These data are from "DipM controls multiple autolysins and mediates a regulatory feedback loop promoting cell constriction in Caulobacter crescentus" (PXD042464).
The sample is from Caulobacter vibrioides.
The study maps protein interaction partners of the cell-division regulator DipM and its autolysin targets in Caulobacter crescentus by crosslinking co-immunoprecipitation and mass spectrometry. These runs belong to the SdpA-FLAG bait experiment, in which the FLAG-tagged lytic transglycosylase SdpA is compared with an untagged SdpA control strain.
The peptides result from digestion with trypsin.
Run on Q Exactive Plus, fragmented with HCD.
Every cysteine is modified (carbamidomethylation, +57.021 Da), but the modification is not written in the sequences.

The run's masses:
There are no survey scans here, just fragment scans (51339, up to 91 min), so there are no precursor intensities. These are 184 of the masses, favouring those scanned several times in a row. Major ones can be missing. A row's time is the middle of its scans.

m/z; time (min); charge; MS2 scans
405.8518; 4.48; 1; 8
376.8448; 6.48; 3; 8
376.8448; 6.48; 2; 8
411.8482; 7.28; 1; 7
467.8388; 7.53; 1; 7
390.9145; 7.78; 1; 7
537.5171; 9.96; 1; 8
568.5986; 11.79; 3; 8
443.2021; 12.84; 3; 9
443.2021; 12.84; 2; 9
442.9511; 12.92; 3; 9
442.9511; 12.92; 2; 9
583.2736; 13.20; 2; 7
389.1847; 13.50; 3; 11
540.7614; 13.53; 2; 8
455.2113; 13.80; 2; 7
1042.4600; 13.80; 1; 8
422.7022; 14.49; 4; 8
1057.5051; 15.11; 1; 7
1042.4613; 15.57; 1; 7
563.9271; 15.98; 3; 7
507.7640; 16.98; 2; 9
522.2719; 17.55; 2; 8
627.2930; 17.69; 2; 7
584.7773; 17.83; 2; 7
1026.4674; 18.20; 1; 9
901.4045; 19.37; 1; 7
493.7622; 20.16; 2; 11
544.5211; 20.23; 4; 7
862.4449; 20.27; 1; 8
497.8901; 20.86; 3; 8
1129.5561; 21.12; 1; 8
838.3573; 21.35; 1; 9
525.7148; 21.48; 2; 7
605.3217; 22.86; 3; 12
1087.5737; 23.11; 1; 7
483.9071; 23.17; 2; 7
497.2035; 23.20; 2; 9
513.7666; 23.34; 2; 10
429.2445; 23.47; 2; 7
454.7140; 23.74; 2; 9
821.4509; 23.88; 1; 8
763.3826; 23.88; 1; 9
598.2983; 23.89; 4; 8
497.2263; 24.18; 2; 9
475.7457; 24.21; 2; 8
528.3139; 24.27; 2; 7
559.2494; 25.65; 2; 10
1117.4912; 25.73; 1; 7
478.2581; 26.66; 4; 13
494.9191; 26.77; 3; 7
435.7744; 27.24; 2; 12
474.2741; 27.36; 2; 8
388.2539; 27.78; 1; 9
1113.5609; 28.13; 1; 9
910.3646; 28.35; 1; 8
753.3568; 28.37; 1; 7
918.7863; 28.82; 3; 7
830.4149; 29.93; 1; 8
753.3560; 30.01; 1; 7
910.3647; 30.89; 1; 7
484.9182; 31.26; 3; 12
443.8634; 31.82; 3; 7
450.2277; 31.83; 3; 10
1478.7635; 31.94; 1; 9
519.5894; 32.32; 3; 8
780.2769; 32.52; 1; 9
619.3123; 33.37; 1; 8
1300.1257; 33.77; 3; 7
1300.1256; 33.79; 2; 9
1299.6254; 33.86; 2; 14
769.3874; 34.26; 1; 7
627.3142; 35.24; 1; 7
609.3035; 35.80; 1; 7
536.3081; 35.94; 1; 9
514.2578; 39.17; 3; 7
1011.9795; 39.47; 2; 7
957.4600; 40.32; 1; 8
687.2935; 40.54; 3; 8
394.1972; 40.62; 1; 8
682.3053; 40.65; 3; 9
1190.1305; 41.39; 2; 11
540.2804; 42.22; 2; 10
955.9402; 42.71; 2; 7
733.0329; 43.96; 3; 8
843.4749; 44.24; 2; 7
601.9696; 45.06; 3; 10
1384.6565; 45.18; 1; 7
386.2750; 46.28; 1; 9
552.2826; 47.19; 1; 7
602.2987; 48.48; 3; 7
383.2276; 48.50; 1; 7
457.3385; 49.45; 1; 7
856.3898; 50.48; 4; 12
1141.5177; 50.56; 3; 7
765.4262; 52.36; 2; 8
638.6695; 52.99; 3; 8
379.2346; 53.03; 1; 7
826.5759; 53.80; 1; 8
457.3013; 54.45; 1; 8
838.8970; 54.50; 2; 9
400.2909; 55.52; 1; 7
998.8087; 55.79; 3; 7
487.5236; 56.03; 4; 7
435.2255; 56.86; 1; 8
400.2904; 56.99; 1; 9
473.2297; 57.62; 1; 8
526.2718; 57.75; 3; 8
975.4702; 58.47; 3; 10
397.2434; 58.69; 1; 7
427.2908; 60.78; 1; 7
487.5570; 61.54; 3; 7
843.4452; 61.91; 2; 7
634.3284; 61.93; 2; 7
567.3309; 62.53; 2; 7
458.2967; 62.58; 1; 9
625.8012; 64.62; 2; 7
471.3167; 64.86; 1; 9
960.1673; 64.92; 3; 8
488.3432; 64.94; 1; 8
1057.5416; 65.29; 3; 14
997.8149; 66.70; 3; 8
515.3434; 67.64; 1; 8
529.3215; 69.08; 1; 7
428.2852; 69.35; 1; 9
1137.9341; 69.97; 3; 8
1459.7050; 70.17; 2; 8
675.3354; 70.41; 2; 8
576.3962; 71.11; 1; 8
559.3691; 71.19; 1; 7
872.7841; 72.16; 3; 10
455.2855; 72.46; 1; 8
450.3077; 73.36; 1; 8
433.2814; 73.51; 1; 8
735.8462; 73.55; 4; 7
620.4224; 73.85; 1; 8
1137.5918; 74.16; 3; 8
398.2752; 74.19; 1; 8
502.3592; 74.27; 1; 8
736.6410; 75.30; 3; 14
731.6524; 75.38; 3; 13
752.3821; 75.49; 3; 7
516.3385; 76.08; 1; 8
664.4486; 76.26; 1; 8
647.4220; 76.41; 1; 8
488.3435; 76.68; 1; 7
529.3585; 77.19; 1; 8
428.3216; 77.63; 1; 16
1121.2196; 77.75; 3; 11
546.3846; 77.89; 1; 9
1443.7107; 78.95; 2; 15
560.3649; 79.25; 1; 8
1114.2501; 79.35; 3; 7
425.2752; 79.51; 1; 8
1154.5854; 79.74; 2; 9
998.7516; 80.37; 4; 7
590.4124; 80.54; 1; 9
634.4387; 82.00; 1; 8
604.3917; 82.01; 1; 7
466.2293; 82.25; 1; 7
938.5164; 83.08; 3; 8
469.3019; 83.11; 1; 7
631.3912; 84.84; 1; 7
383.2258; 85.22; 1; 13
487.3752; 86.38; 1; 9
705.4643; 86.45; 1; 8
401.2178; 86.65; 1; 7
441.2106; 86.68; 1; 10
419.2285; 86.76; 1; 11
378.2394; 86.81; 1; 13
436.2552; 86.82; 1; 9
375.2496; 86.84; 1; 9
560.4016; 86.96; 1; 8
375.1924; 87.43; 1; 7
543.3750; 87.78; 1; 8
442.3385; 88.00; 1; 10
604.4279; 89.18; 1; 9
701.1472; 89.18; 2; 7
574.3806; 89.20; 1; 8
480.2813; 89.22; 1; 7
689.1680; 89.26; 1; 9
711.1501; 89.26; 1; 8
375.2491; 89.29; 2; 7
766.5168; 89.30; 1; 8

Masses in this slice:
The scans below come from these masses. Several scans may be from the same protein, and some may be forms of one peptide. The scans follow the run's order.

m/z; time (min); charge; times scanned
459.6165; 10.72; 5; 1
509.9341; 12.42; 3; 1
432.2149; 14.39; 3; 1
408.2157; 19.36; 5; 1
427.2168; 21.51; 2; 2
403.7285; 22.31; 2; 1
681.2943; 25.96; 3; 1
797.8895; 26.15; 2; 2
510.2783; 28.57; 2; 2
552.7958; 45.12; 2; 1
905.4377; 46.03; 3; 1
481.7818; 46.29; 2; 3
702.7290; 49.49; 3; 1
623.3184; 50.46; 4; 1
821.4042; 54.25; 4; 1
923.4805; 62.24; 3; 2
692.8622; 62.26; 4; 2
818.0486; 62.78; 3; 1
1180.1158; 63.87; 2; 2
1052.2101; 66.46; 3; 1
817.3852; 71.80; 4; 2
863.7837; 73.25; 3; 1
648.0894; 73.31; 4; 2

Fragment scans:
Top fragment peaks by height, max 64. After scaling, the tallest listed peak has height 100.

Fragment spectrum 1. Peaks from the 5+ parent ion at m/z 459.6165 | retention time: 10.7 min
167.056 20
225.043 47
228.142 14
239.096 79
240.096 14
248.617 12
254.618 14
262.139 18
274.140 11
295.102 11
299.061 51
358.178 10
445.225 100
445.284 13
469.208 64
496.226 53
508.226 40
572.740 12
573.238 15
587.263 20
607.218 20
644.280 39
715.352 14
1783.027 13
Candidate peptides: no peptide assigned

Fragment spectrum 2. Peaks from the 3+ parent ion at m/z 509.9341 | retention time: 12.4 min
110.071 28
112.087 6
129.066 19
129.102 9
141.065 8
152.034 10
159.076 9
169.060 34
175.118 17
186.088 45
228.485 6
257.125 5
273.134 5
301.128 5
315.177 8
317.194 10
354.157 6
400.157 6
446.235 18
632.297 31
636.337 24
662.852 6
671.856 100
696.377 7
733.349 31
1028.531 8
Candidate peptides: {"GQASRPVVTGEEAAR": "high"}
Protein: MviM-like NAD-dependent oxidoreductase (CCNA_02094, A0A0H3CB32)
Peak labels: y1+ at 175.118; y3+ at 317.194; y4+ at 446.235; y6+ at 632.297; y7+ at 733.349; y10+ at 1028.531; y12++ at 636.337; y13++ at 671.856; b2+ at 186.088; b3+ at 257.125; b7+ at 696.377; y13-H2O++ at 662.852; b2-NH3+ at 169.060; int(AS-H2O) at 141.065; int(AS) at 159.076; int(ASR) at 315.177; imm R-NH3 at 112.087

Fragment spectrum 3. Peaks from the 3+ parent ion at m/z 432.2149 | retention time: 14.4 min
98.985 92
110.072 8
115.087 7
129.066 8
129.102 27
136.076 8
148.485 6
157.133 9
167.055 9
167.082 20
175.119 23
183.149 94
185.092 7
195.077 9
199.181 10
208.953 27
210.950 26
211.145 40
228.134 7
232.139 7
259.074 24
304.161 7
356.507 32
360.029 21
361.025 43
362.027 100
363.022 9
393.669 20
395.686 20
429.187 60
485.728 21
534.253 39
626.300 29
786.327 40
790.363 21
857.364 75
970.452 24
Candidate peptides: {"AGVPLACGHQER": "high"}
Protein: MviM-like NAD-dependent oxidoreductase (CCNA_02094, A0A0H3CB32)
Peak labels: y1+ at 175.119; y2+ at 304.161; y5+ at 626.300; y6+ at 786.327; y6++ at 393.669; y7+ at 857.364; y7++ at 429.187; y8+ at 970.452; y8++ at 485.728; y9++ at 534.253; y9+++ at 356.507; b2+ at 129.066; b3+ at 228.134; imm H at 110.072

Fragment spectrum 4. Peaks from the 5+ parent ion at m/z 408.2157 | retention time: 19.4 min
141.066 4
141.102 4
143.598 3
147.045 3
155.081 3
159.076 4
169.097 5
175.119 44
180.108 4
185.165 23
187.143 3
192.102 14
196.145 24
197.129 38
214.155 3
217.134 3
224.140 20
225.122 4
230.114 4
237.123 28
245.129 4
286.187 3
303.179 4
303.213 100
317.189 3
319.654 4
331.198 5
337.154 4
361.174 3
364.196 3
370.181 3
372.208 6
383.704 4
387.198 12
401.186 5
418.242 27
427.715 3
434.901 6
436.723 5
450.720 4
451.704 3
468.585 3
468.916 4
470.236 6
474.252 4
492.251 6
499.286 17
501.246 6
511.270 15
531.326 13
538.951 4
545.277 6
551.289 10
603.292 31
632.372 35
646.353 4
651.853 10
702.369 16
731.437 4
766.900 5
Candidate peptides: {"QLYTGATHRDYVTLDKR": "high"}
Protein: Citrate synthase (CCNA_01983, A0A0H3C985)
Peak labels: y1+ at 175.119; y2+ at 303.213; y3+ at 418.242; y4+ at 531.326; y5+ at 632.372; y6+ at 731.437; y10++ at 651.853; y10+++ at 434.901; y11++ at 702.369; y11+++ at 468.585; y13+++ at 511.270; b8++ at 436.723; y2-NH3+ at 286.187; y2-NH3++ at 143.598; b2-H2O+ at 224.140; b2-NH3+ at 225.122; b3-H2O+ at 387.198; b5-H2O+ at 545.277; b8-H2O++ at 427.715; a2+ at 214.155; int(TG-H2O) at 141.066; int(TG) at 159.076; int(TGA) at 230.114; y11+++ 13C at 468.916

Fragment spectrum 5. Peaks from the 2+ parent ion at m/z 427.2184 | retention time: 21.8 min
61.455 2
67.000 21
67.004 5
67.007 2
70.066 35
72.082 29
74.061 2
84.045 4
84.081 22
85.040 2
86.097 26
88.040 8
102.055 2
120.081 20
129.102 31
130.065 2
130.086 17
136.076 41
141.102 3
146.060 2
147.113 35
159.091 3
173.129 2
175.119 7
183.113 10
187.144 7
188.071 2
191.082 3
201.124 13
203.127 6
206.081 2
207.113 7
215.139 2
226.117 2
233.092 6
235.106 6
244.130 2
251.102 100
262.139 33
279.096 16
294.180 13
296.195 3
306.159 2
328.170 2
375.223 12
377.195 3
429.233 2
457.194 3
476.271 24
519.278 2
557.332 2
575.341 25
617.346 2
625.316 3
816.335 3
Candidate peptides: {"DYVTLDK": "high"}
Protein: Citrate synthase (CCNA_01983, A0A0H3C985)
Peak labels: y1+ at 147.113; y2+ at 262.139; y3+ at 375.223; y4+ at 476.271; y5+ at 575.341; b2+ at 279.096; y1-H2O+ at 129.102; y1-NH3+ at 130.086; y2-H2O+ at 244.130; y5-H2O+ at 557.332; a1+ at 88.040; a2+ at 251.102; int(VT-CO) at 173.129; int(VT-H2O) at 183.113; int(TL-CO) at 187.144; int(VT) at 201.124; int(TL) at 215.139; int(VTLD) at 429.233; imm V at 72.082; imm T at 74.061; imm K-NH3 at 84.081; imm L/I at 86.097; imm Y at 136.076

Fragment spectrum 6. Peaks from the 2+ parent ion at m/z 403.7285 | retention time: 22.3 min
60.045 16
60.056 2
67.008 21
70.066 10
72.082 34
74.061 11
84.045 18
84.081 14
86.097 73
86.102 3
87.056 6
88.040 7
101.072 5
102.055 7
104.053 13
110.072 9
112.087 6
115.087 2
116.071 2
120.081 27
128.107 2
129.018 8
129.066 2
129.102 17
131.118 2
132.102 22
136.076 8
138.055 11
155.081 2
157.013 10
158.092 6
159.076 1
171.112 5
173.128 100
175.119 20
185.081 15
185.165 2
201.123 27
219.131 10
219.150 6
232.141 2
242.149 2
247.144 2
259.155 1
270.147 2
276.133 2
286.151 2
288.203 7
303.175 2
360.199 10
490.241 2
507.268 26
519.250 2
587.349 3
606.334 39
Candidate peptides: {"SIVFQGR": "high"}
Protein: Cell division coordinator CpoB (ybgF, A0A0H3CBB8)
Peak labels: y1+ at 175.119; y2+ at 232.141; y3+ at 360.199; y4+ at 507.268; y5+ at 606.334; b2+ at 201.123; y1-NH3+ at 158.092; y4-NH3+ at 490.241; a1+ at 60.045; a2+ at 173.128; int(VF-CO) at 219.150; int(VF) at 247.144; int(FQ) at 276.133; imm V at 72.082; imm Q-NH3 at 84.045; imm L/I at 86.097; imm Q at 101.072; imm R-NH3 at 112.087; imm F at 120.081

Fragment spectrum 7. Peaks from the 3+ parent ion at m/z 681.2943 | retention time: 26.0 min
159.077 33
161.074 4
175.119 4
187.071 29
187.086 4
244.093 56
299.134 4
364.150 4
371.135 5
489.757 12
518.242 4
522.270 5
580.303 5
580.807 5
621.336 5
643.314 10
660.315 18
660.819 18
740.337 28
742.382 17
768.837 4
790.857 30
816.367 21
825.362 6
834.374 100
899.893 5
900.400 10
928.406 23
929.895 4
Candidate peptides: {"DAGMSTCCGGIVGMGEQRR": "fairly high"}
Protein: Biotin synthase (bioB, B8H640)
Peak labels: y1+ at 175.119; y11++ at 580.303; y12++ at 660.315; y13++ at 740.337; y14++ at 790.857; y15++ at 834.374; y16++ at 899.893; y17++ at 928.406; b2+ at 187.071; b3+ at 244.093; y15-H2O++ at 825.362; a2+ at 159.077; y11++ 13C at 580.807; y12++ 13C at 660.819; y16++ 13C at 900.400

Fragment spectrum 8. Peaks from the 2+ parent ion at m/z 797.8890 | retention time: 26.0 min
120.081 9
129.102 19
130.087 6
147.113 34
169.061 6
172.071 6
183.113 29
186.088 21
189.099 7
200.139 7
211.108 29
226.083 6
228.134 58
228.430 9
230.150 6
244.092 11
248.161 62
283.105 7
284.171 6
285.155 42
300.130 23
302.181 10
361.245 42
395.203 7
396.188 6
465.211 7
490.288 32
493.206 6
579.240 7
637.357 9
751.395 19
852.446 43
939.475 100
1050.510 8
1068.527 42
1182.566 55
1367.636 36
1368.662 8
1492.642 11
Candidate peptides: {"LNGQNESTNFELTK": "high"}
Protein: Cell division coordinator CpoB (ybgF, A0A0H3CBB8)
Peak labels: y1+ at 147.113; y2+ at 248.161; y3+ at 361.245; y4+ at 490.288; y5+ at 637.357; y6+ at 751.395; y7+ at 852.446; y8+ at 939.475; y9+ at 1068.527; y10+ at 1182.566; y12+ at 1367.636; b2+ at 228.134; b3+ at 285.155; y1-H2O+ at 129.102; y1-NH3+ at 130.087; y2-H2O+ at 230.150; y9-H2O+ at 1050.510; b2-NH3+ at 211.108; b4-H2O+ at 395.203; b4-NH3+ at 396.188; a2+ at 200.139; int(NG) at 172.071; int(GQ) at 186.088; int(NE-H2O) at 226.083; int(NE) at 244.092; int(NGQ) at 300.130; imm F at 120.081

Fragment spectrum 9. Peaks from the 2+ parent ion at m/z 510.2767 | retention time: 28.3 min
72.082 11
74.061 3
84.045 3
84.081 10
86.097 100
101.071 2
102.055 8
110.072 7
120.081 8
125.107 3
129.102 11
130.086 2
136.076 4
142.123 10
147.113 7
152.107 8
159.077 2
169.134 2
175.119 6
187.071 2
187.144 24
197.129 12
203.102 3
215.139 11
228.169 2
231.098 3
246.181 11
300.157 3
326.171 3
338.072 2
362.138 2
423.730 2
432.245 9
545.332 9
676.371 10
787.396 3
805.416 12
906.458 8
Candidate peptides: {"LTEMIGEVK": "high"}
Protein: Biotin synthase (bioB, B8H640)
Peak labels: y1+ at 147.113; y2+ at 246.181; y4+ at 432.245; y5+ at 545.332; y6+ at 676.371; y7+ at 805.416; y8+ at 906.458; b2+ at 215.139; y1-H2O+ at 129.102; y1-NH3+ at 130.086; y2-H2O+ at 228.169; y7-H2O+ at 787.396; b2-H2O+ at 197.129; b3-H2O+ at 326.171; a2+ at 187.144; int(GE-CO) at 159.077; int(GE) at 187.071; int(TE-CO) at 203.102; int(TE) at 231.098; int(IGE) at 300.157; int(TEM) at 362.138; imm V at 72.082; imm T at 74.061; imm E-H2O at 84.045; imm K-NH3 at 84.081; imm L/I at 86.097; imm E at 102.055

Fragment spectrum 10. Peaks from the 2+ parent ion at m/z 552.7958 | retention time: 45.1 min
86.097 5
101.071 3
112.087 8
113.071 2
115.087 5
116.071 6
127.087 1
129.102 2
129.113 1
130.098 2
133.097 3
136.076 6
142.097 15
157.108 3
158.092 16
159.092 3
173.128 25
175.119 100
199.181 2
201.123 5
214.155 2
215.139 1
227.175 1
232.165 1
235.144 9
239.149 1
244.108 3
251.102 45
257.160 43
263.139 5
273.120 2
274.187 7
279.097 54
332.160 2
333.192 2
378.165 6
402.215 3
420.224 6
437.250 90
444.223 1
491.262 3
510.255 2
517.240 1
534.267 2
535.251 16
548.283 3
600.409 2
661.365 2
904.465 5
Candidate peptides: {"TVGWISQWK": "fairly high"}
Protein: Citrate synthase (CCNA_01983, A0A0H3C985)
Peak labels: y2+ at 333.192; y4+ at 548.283; y5+ at 661.365; y7+ at 904.465; b2+ at 201.123; b4+ at 444.223; y1-H2O+ at 129.102; a2+ at 173.128; imm L/I at 86.097; imm Q at 101.071; imm W at 159.092

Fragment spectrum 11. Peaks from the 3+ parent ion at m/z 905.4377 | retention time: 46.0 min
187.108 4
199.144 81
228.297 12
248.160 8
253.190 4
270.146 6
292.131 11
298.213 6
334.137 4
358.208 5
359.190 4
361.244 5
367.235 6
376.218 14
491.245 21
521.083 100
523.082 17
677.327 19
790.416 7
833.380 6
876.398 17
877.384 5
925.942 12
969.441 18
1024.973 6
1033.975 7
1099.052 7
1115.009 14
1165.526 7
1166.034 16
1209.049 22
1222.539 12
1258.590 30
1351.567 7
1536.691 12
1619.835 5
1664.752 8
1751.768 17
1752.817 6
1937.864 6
Candidate peptides: {"VVVSTYQSVSGAGKEGMDELWDQTK": "high"}
Protein: Aspartate-semialdehyde dehydrogenase (asd, A0A0H3C356)
Peak labels: y2+ at 248.160; y3+ at 376.218; y4+ at 491.245; y5+ at 677.327; y6+ at 790.416; y9+ at 1165.526; y10+ at 1222.539; y11+ at 1351.567; y13+ at 1536.691; y15+ at 1664.752; y16+ at 1751.768; y16++ at 876.398; y17++ at 925.942; y18+ at 1937.864; y18++ at 969.441; y20++ at 1115.009; y22++ at 1209.049; y23++ at 1258.590; b2+ at 199.144; b3+ at 298.213; y3-H2O+ at 358.208; y3-NH3+ at 359.190; y19-NH3++ at 1024.973; b4-H2O+ at 367.235; int(VS) at 187.108; int(YQ) at 292.131

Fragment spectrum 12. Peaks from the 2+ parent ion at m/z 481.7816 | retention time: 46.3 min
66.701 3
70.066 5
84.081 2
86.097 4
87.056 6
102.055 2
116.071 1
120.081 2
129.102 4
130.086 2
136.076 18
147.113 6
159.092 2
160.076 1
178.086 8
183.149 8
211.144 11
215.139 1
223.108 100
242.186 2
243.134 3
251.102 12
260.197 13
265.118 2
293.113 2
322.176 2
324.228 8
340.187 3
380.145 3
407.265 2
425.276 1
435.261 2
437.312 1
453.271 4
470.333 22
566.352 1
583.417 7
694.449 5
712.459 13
Candidate peptides: {"SYELPILK": "high"}
Protein: Citrate synthase (CCNA_01983, A0A0H3C985)
Peak labels: y1+ at 147.113; y2+ at 260.197; y4+ at 470.333; y5+ at 583.417; y6+ at 712.459; b2+ at 251.102; b3+ at 380.145; y1-H2O+ at 129.102; y1-NH3+ at 130.086; y2-H2O+ at 242.186; y6-H2O+ at 694.449; a2+ at 223.108; int(LP-CO) at 183.149; int(LP) at 211.144; int(EL-CO) at 215.139; int(EL) at 243.134; int(YE-CO) at 265.118; int(YE) at 293.113; int(ELP-H2O) at 322.176; int(LPI) at 324.228; int(ELP) at 340.187; int(LPIL) at 437.312; int(ELPI) at 453.271; imm P at 70.066; imm K-NH3 at 84.081; imm L/I at 86.097; imm E at 102.055; imm Y at 136.076

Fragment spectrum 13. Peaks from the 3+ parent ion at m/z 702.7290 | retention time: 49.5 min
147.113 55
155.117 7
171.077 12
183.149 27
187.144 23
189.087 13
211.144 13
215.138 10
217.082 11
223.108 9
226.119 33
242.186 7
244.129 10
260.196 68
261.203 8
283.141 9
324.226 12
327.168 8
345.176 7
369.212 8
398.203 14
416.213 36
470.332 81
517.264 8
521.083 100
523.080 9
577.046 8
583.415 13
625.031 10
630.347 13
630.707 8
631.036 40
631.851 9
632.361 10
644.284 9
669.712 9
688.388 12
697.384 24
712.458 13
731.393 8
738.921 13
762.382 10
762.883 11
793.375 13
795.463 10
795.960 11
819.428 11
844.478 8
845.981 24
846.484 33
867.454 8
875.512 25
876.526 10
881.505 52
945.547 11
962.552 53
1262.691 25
Against scan 12, this peptide measures about 1143.62 Da heavier. The peaks in common include that scan's y1+, y2+, y4+, y5+ and y6+.
Candidate peptides: {"TDKATLTIGDKSYELPILK": "high"}
Protein: Citrate synthase (CCNA_01983, A0A0H3C985)
Peak labels: y1+ at 147.113; y2+ at 260.196; y3++ at 187.144; y4+ at 470.332; y5+ at 583.415; y6+ at 712.458; y7+ at 875.512; y8+ at 962.552; y11+ at 1262.691; y11++ at 631.851; y12++ at 688.388; y13++ at 738.921; y14++ at 795.463; y15++ at 845.981; y16++ at 881.505; y17++ at 945.547; y17+++ at 630.707; b2+ at 217.082; b3+ at 345.176; b4+ at 416.213; b5+ at 517.264; b6+ at 630.347; b7+ at 731.393; b8+ at 844.478; b14++ at 762.382; b16++ at 867.454; y2-H2O+ at 242.186; b3-H2O+ at 327.168; b4-H2O+ at 398.203; a2+ at 189.087; int(LP-CO) at 183.149; int(LP) at 211.144; int(TL) at 215.138; int(DK) at 244.129; int(LPI) at 324.226; b14++ 13C at 762.883; y14++ 13C at 795.960; y15++ 13C at 846.484

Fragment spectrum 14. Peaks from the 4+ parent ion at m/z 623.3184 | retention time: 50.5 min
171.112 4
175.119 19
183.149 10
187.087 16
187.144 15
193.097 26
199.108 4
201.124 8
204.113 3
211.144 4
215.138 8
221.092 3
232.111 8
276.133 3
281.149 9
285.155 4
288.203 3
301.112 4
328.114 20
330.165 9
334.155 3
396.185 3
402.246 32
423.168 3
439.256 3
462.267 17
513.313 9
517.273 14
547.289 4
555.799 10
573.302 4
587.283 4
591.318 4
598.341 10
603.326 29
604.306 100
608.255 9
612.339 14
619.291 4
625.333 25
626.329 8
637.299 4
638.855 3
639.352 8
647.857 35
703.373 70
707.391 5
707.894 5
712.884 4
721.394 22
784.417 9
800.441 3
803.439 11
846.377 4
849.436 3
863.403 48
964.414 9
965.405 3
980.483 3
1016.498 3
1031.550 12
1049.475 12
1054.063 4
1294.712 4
Candidate peptides: {"IRKDPTVENGLAFWCVSDNLR": "high"}
Protein: Aspartate-semialdehyde dehydrogenase (asd, A0A0H3C356)
Peak labels: y1+ at 175.119; y2+ at 288.203; y3+ at 402.246; y4+ at 517.273; y5+ at 604.306; y6+ at 703.373; y7+ at 863.403; y8+ at 1049.475; b4+ at 513.313; b10++ at 555.799; b11++ at 612.339; b12+ at 1294.712; b12++ at 647.857; b13++ at 721.394; y5-NH3+ at 587.283; y7-NH3+ at 846.377; b10-NH3++ at 547.289; b12-H2O++ at 638.855; b12-NH3++ at 639.352; b13-NH3++ at 712.884; int(GL) at 171.112; int(PT) at 199.108; int(TV) at 201.124; int(NGL) at 285.155; int(ENG) at 301.112; int(TVE) at 330.165; int(FW) at 334.155

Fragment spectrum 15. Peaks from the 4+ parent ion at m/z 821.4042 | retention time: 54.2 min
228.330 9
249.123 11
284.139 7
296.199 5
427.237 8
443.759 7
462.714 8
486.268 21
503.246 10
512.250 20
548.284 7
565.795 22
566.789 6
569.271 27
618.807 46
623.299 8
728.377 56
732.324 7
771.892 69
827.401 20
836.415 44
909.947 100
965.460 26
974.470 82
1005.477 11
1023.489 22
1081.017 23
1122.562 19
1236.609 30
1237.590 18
Candidate peptides: {"VPVMVGHSESVNVEFESPLDEDEAREILR": "fairly high"}
Protein: Aspartate-semialdehyde dehydrogenase (asd, A0A0H3C356)
Peak labels: y7++ at 443.759; y9++ at 565.795; y12++ at 728.377; y13++ at 771.892; y14++ at 836.415; y15++ at 909.947; y16++ at 974.470; y18++ at 1081.017; b3+ at 296.199; b4+ at 427.237; b10+ at 1023.489; b10++ at 512.250; b11+ at 1122.562; b12+ at 1236.609; b12++ at 618.807; y14-H2O++ at 827.401; y16-H2O++ at 965.460; b10-H2O+ at 1005.477; b10-H2O++ at 503.246

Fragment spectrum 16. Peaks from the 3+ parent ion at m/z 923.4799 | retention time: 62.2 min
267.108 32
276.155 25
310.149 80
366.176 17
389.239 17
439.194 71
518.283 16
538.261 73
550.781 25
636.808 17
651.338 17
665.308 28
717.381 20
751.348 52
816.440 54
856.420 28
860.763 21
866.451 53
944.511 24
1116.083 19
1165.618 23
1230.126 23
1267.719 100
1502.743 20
Candidate peptides: {"TAHEVLAELGHNNDPLLQVAQELEK": "high"}
Protein: Citrate synthase (CCNA_01983, A0A0H3C985)
Peak labels: y2+ at 276.155; y3+ at 389.239; y4+ at 518.283; y6+ at 717.381; y7+ at 816.440; y8+ at 944.511; y11+ at 1267.719; y20++ at 1116.083; y21++ at 1165.618; y22++ at 1230.126; b3+ at 310.149; b4+ at 439.194; b5+ at 538.261; b6+ at 651.338; b12++ at 636.808; b14++ at 751.348; b16++ at 856.420; int(HE) at 267.108; int(HEV) at 366.176

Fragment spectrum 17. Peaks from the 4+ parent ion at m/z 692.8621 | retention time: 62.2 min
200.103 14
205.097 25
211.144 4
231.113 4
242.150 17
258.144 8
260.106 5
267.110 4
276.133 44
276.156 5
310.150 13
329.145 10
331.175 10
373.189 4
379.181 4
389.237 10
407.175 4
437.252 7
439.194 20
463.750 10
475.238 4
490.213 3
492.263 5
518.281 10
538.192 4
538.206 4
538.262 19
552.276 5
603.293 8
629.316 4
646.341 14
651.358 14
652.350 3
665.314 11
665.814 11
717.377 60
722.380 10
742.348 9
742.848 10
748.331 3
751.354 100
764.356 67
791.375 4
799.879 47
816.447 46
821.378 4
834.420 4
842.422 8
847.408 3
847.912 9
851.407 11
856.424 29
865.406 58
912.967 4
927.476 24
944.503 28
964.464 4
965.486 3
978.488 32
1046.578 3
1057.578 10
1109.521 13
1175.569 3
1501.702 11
Same neutral mass as scan 16, in a different charge state and at about the same time. The peaks in common include scan 16's b14++, b16++, y2+, y3+, y4+, y6+, y7+ and y8+.
Candidate peptides: {"TAHEVLAELGHNNDPLLQVAQELEK": "high"}
Protein: Citrate synthase (CCNA_01983, A0A0H3C985)
Peak labels: y2+ at 276.156; y3+ at 389.237; y4+ at 518.281; y5+ at 646.341; y6+ at 717.377; y7+ at 816.447; y8+ at 944.503; y9+ at 1057.578; b3+ at 310.150; b4+ at 439.194; b5+ at 538.262; b7+ at 722.380; b14+ at 1501.702; b14++ at 751.354; b15++ at 799.879; b16++ at 856.424; b17++ at 912.967; y2-H2O+ at 258.144; y5-NH3+ at 629.316; y8-NH3+ at 927.476; y8-H2O++ at 463.750; b14-H2O++ at 742.348; b14-NH3++ at 742.848; b15-NH3++ at 791.375; b16-H2O++ at 847.408; b16-NH3++ at 847.912; int(AQ) at 200.103; int(PL) at 211.144; int(LQ) at 242.150; int(HE) at 267.110; int(AQE) at 329.145
Probable co-eluting peptide: FGAMLTPDDYVR (2+), giving b2+ at 205.097; b3+ at 276.133; b4+ at 407.175; y3+ at 437.252; y4+ at 552.276; y6+ at 764.356; y7+ at 865.406; y8+ at 978.488; y9+ at 1109.521

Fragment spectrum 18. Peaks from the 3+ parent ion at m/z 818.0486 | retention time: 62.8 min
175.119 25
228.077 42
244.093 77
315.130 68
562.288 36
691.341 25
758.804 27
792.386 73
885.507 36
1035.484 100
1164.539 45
Candidate peptides: {"DQAAATPVYEEIEGWTESTAGAR": "fairly high"}
Protein: Adenylosuccinate synthetase (purA, B8H3C9)
Peak labels: y1+ at 175.119; y6+ at 562.288; y7+ at 691.341; y8+ at 792.386; y10+ at 1035.484; y11+ at 1164.539; b2+ at 244.093; b3+ at 315.130

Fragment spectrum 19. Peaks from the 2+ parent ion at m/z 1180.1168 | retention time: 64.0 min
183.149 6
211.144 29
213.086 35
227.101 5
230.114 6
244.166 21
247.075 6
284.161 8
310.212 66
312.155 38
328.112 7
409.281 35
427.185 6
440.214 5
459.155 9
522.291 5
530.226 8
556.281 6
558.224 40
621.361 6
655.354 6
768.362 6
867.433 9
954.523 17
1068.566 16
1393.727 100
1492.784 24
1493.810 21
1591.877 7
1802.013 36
Candidate peptides: {"MDPDVPLVVPEVNPEAVNSIPK": "fairly high"}
Protein: Aspartate-semialdehyde dehydrogenase (asd, A0A0H3C356)
Peak labels: y2+ at 244.166; y9+ at 954.523; y10+ at 1068.566; y13+ at 1393.727; y14+ at 1492.784; y15+ at 1591.877; y17+ at 1802.013; b2+ at 247.075; b4+ at 459.155; b5+ at 558.224; b7+ at 768.362; b8+ at 867.433; a5+ at 530.226; int(PL-CO) at 183.149; int(PL) at 211.144; int(DP) at 213.086; int(VPL) at 310.212; int(PDV) at 312.155; int(DPD) at 328.112; int(VPLV) at 409.281; int(DPDV) at 427.185; int(PEVN) at 440.214; int(PDVPL) at 522.291; int(PDVPLV) at 621.361

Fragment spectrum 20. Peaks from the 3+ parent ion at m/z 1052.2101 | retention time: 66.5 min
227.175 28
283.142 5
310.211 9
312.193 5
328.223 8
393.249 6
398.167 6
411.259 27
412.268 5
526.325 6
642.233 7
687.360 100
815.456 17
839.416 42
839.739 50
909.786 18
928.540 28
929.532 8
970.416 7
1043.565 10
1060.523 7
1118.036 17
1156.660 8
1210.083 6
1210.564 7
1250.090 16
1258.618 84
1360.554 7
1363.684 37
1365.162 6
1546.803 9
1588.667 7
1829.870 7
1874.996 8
Candidate peptides: {"LLTTPLPGQDEDSQLFQDLDLKPMGGAVR": "fairly high"}
Protein: Biotin synthase (bioB, B8H640)
Peak labels: y7+ at 687.360; y8+ at 815.456; y9+ at 928.540; y10+ at 1043.565; y11+ at 1156.660; y14+ at 1546.803; y17+ at 1874.996; y22++ at 1210.083; y23++ at 1258.618; y25++ at 1363.684; b2+ at 227.175; b3+ at 328.223; b5+ at 526.325; y23-NH3++ at 1250.090; b3-H2O+ at 310.211; b4-H2O+ at 411.259; int(PGQ) at 283.142; int(TPL) at 312.193; int(PGQD) at 398.167; int(PGQDED) at 642.233

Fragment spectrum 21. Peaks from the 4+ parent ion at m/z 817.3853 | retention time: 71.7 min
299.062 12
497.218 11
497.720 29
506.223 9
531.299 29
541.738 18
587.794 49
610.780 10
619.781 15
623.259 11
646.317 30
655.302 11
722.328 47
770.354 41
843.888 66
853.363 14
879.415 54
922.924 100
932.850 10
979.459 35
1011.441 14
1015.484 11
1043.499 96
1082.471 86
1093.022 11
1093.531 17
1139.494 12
Candidate peptides: {"DAHPMAVMTGAVGALSAFYSDSINVDDARER": "high"}
Protein: Citrate synthase (CCNA_01983, A0A0H3C985)
Peak labels: y4+ at 531.299; y5+ at 646.317; y10++ at 587.794; y13++ at 770.354; y14++ at 843.888; y15++ at 879.415; y16++ at 922.924; y17++ at 979.459; y19++ at 1043.499; y20++ at 1093.022; b6+ at 623.259; b7+ at 722.328; b8+ at 853.363; b10+ at 1011.441; b10++ at 506.223; b11+ at 1082.471; b11++ at 541.738; b13++ at 619.781; b14++ at 655.302; b10-H2O++ at 497.218; b13-H2O++ at 610.780; y20++ 13C at 1093.531

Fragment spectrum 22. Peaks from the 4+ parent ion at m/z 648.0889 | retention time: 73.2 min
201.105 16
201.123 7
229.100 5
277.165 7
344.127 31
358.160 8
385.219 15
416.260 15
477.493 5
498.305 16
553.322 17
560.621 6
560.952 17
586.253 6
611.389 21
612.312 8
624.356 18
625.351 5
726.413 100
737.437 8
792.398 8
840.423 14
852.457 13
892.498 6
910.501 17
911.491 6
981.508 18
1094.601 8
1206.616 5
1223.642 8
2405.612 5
Candidate peptides: {"RLDLLDPSPMDIEIEDIAHGLAR": "high"}
Protein: HD family metal-dependent phosphohydrolase (CCNA_03892, A0A0H3ICY6)
Peak labels: y4+ at 416.260; y5+ at 553.322; y5++ at 277.165; y6+ at 624.356; y7+ at 737.437; y8+ at 852.457; y9+ at 981.508; y10+ at 1094.601; y11+ at 1223.642; y11++ at 612.312; y15++ at 840.423; y15+++ at 560.621; b3+ at 385.219; b4+ at 498.305; b5+ at 611.389; b6+ at 726.413; b8+ at 910.501; y11-NH3+ at 1206.616; b8-H2O+ at 892.498; int(PM-CO) at 201.105; int(PM) at 229.100; int(PMD) at 344.127; int(DIE) at 358.160; int(PMDIE) at 586.253

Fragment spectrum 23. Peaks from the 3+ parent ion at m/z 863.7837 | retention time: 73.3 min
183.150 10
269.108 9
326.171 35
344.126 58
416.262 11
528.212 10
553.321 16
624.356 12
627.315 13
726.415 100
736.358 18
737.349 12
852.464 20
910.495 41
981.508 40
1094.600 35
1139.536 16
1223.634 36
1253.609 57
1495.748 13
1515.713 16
The same neutral mass as scan 22, in a different charge state and at about the same time. The peaks in common include that scan's b8+, y4+, y5+, y6+, y8+, y9+, y10+ and y11+.
Candidate peptides: {"RLDLLDPSPMDIEIEDIAHGLAR": "fairly high"}
Protein: HD family metal-dependent phosphohydrolase (CCNA_03892, A0A0H3ICY6)
Peak labels: y4+ at 416.262; y5+ at 553.321; y6+ at 624.356; y8+ at 852.464; y9+ at 981.508; y10+ at 1094.600; y11+ at 1223.634; b6+ at 726.415; b8+ at 910.495; b11+ at 1253.609; b11++ at 627.315; b13+ at 1495.748; int(LDP) at 326.171; int(PMD) at 344.126; int(PSPMD) at 528.212

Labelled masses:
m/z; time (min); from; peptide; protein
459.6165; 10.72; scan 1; unknown; -
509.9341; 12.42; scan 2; GQASRPVVTGEEAAR; MviM-like NAD-dependent oxidoreductase (A0A0H3CB32)
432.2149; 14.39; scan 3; AGVPLACGHQER; MviM-like NAD-dependent oxidoreductase (A0A0H3CB32)
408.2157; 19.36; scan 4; QLYTGATHRDYVTLDKR; Citrate synthase (A0A0H3C985)
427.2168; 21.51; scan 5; DYVTLDK; Citrate synthase (A0A0H3C985)
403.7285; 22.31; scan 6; SIVFQGR; ybgF
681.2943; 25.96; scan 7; DAGMSTCCGGIVGMGEQRR; bioB
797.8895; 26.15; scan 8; LNGQNESTNFELTK; ybgF
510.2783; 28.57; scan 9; LTEMIGEVK; bioB
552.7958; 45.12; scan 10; TVGWISQWK; Citrate synthase (A0A0H3C985)
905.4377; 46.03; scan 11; VVVSTYQSVSGAGKEGMDELWDQTK; asd
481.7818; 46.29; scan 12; SYELPILK; Citrate synthase (A0A0H3C985)
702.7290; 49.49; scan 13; TDKATLTIGDKSYELPILK; Citrate synthase (A0A0H3C985)
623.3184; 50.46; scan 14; IRKDPTVENGLAFWCVSDNLR; asd
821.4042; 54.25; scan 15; VPVMVGHSESVNVEFESPLDEDEAREILR; asd
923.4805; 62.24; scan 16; TAHEVLAELGHNNDPLLQVAQELEK; Citrate synthase (A0A0H3C985)
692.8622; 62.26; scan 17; TAHEVLAELGHNNDPLLQVAQELEK; Citrate synthase (A0A0H3C985)
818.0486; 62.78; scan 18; DQAAATPVYEEIEGWTESTAGAR; purA
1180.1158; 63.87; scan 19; MDPDVPLVVPEVNPEAVNSIPK; asd
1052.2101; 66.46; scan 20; LLTTPLPGQDEDSQLFQDLDLKPMGGAVR; bioB
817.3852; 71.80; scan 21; DAHPMAVMTGAVGALSAFYSDSINVDDARER; Citrate synthase (A0A0H3C985)
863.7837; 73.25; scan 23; RLDLLDPSPMDIEIEDIAHGLAR; HD family metal-dependent phosphohydrolase (A0A0H3ICY6)
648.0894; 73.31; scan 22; RLDLLDPSPMDIEIEDIAHGLAR; HD family metal-dependent phosphohydrolase (A0A0H3ICY6)

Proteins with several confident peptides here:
- Scans 2 and 3: 2 peptides of MviM-like NAD-dependent oxidoreductase (CCNA_02094, A0A0H3CB32). These scans cover residues 113-124 and 277-291 of its 305 residues.
- Scans 4, 5, 10, 12, 13, 16, 17 and 21: 7 peptides of Citrate synthase (CCNA_01983, A0A0H3C985). These scans cover residues 2-20, 127-157, 319-343, 387-395 and 410-426 of its 426 residues.
- Scans 6 and 8: 2 peptides of Cell division coordinator CpoB (ybgF, A0A0H3CBB8). These scans cover residues 51-57 and 91-104 of its 284 residues.
- Scans 7, 9 and 20: 3 peptides of Biotin synthase (bioB, B8H640). These scans cover residues 118-126, 187-205 and 300-328 of its 341 residues.
- Scans 11, 14, 15 and 19: 4 peptides of Aspartate-semialdehyde dehydrogenase (asd, A0A0H3C356). These scans cover residues 100-121, 150-174, 235-263 and 296-316 of its 342 residues.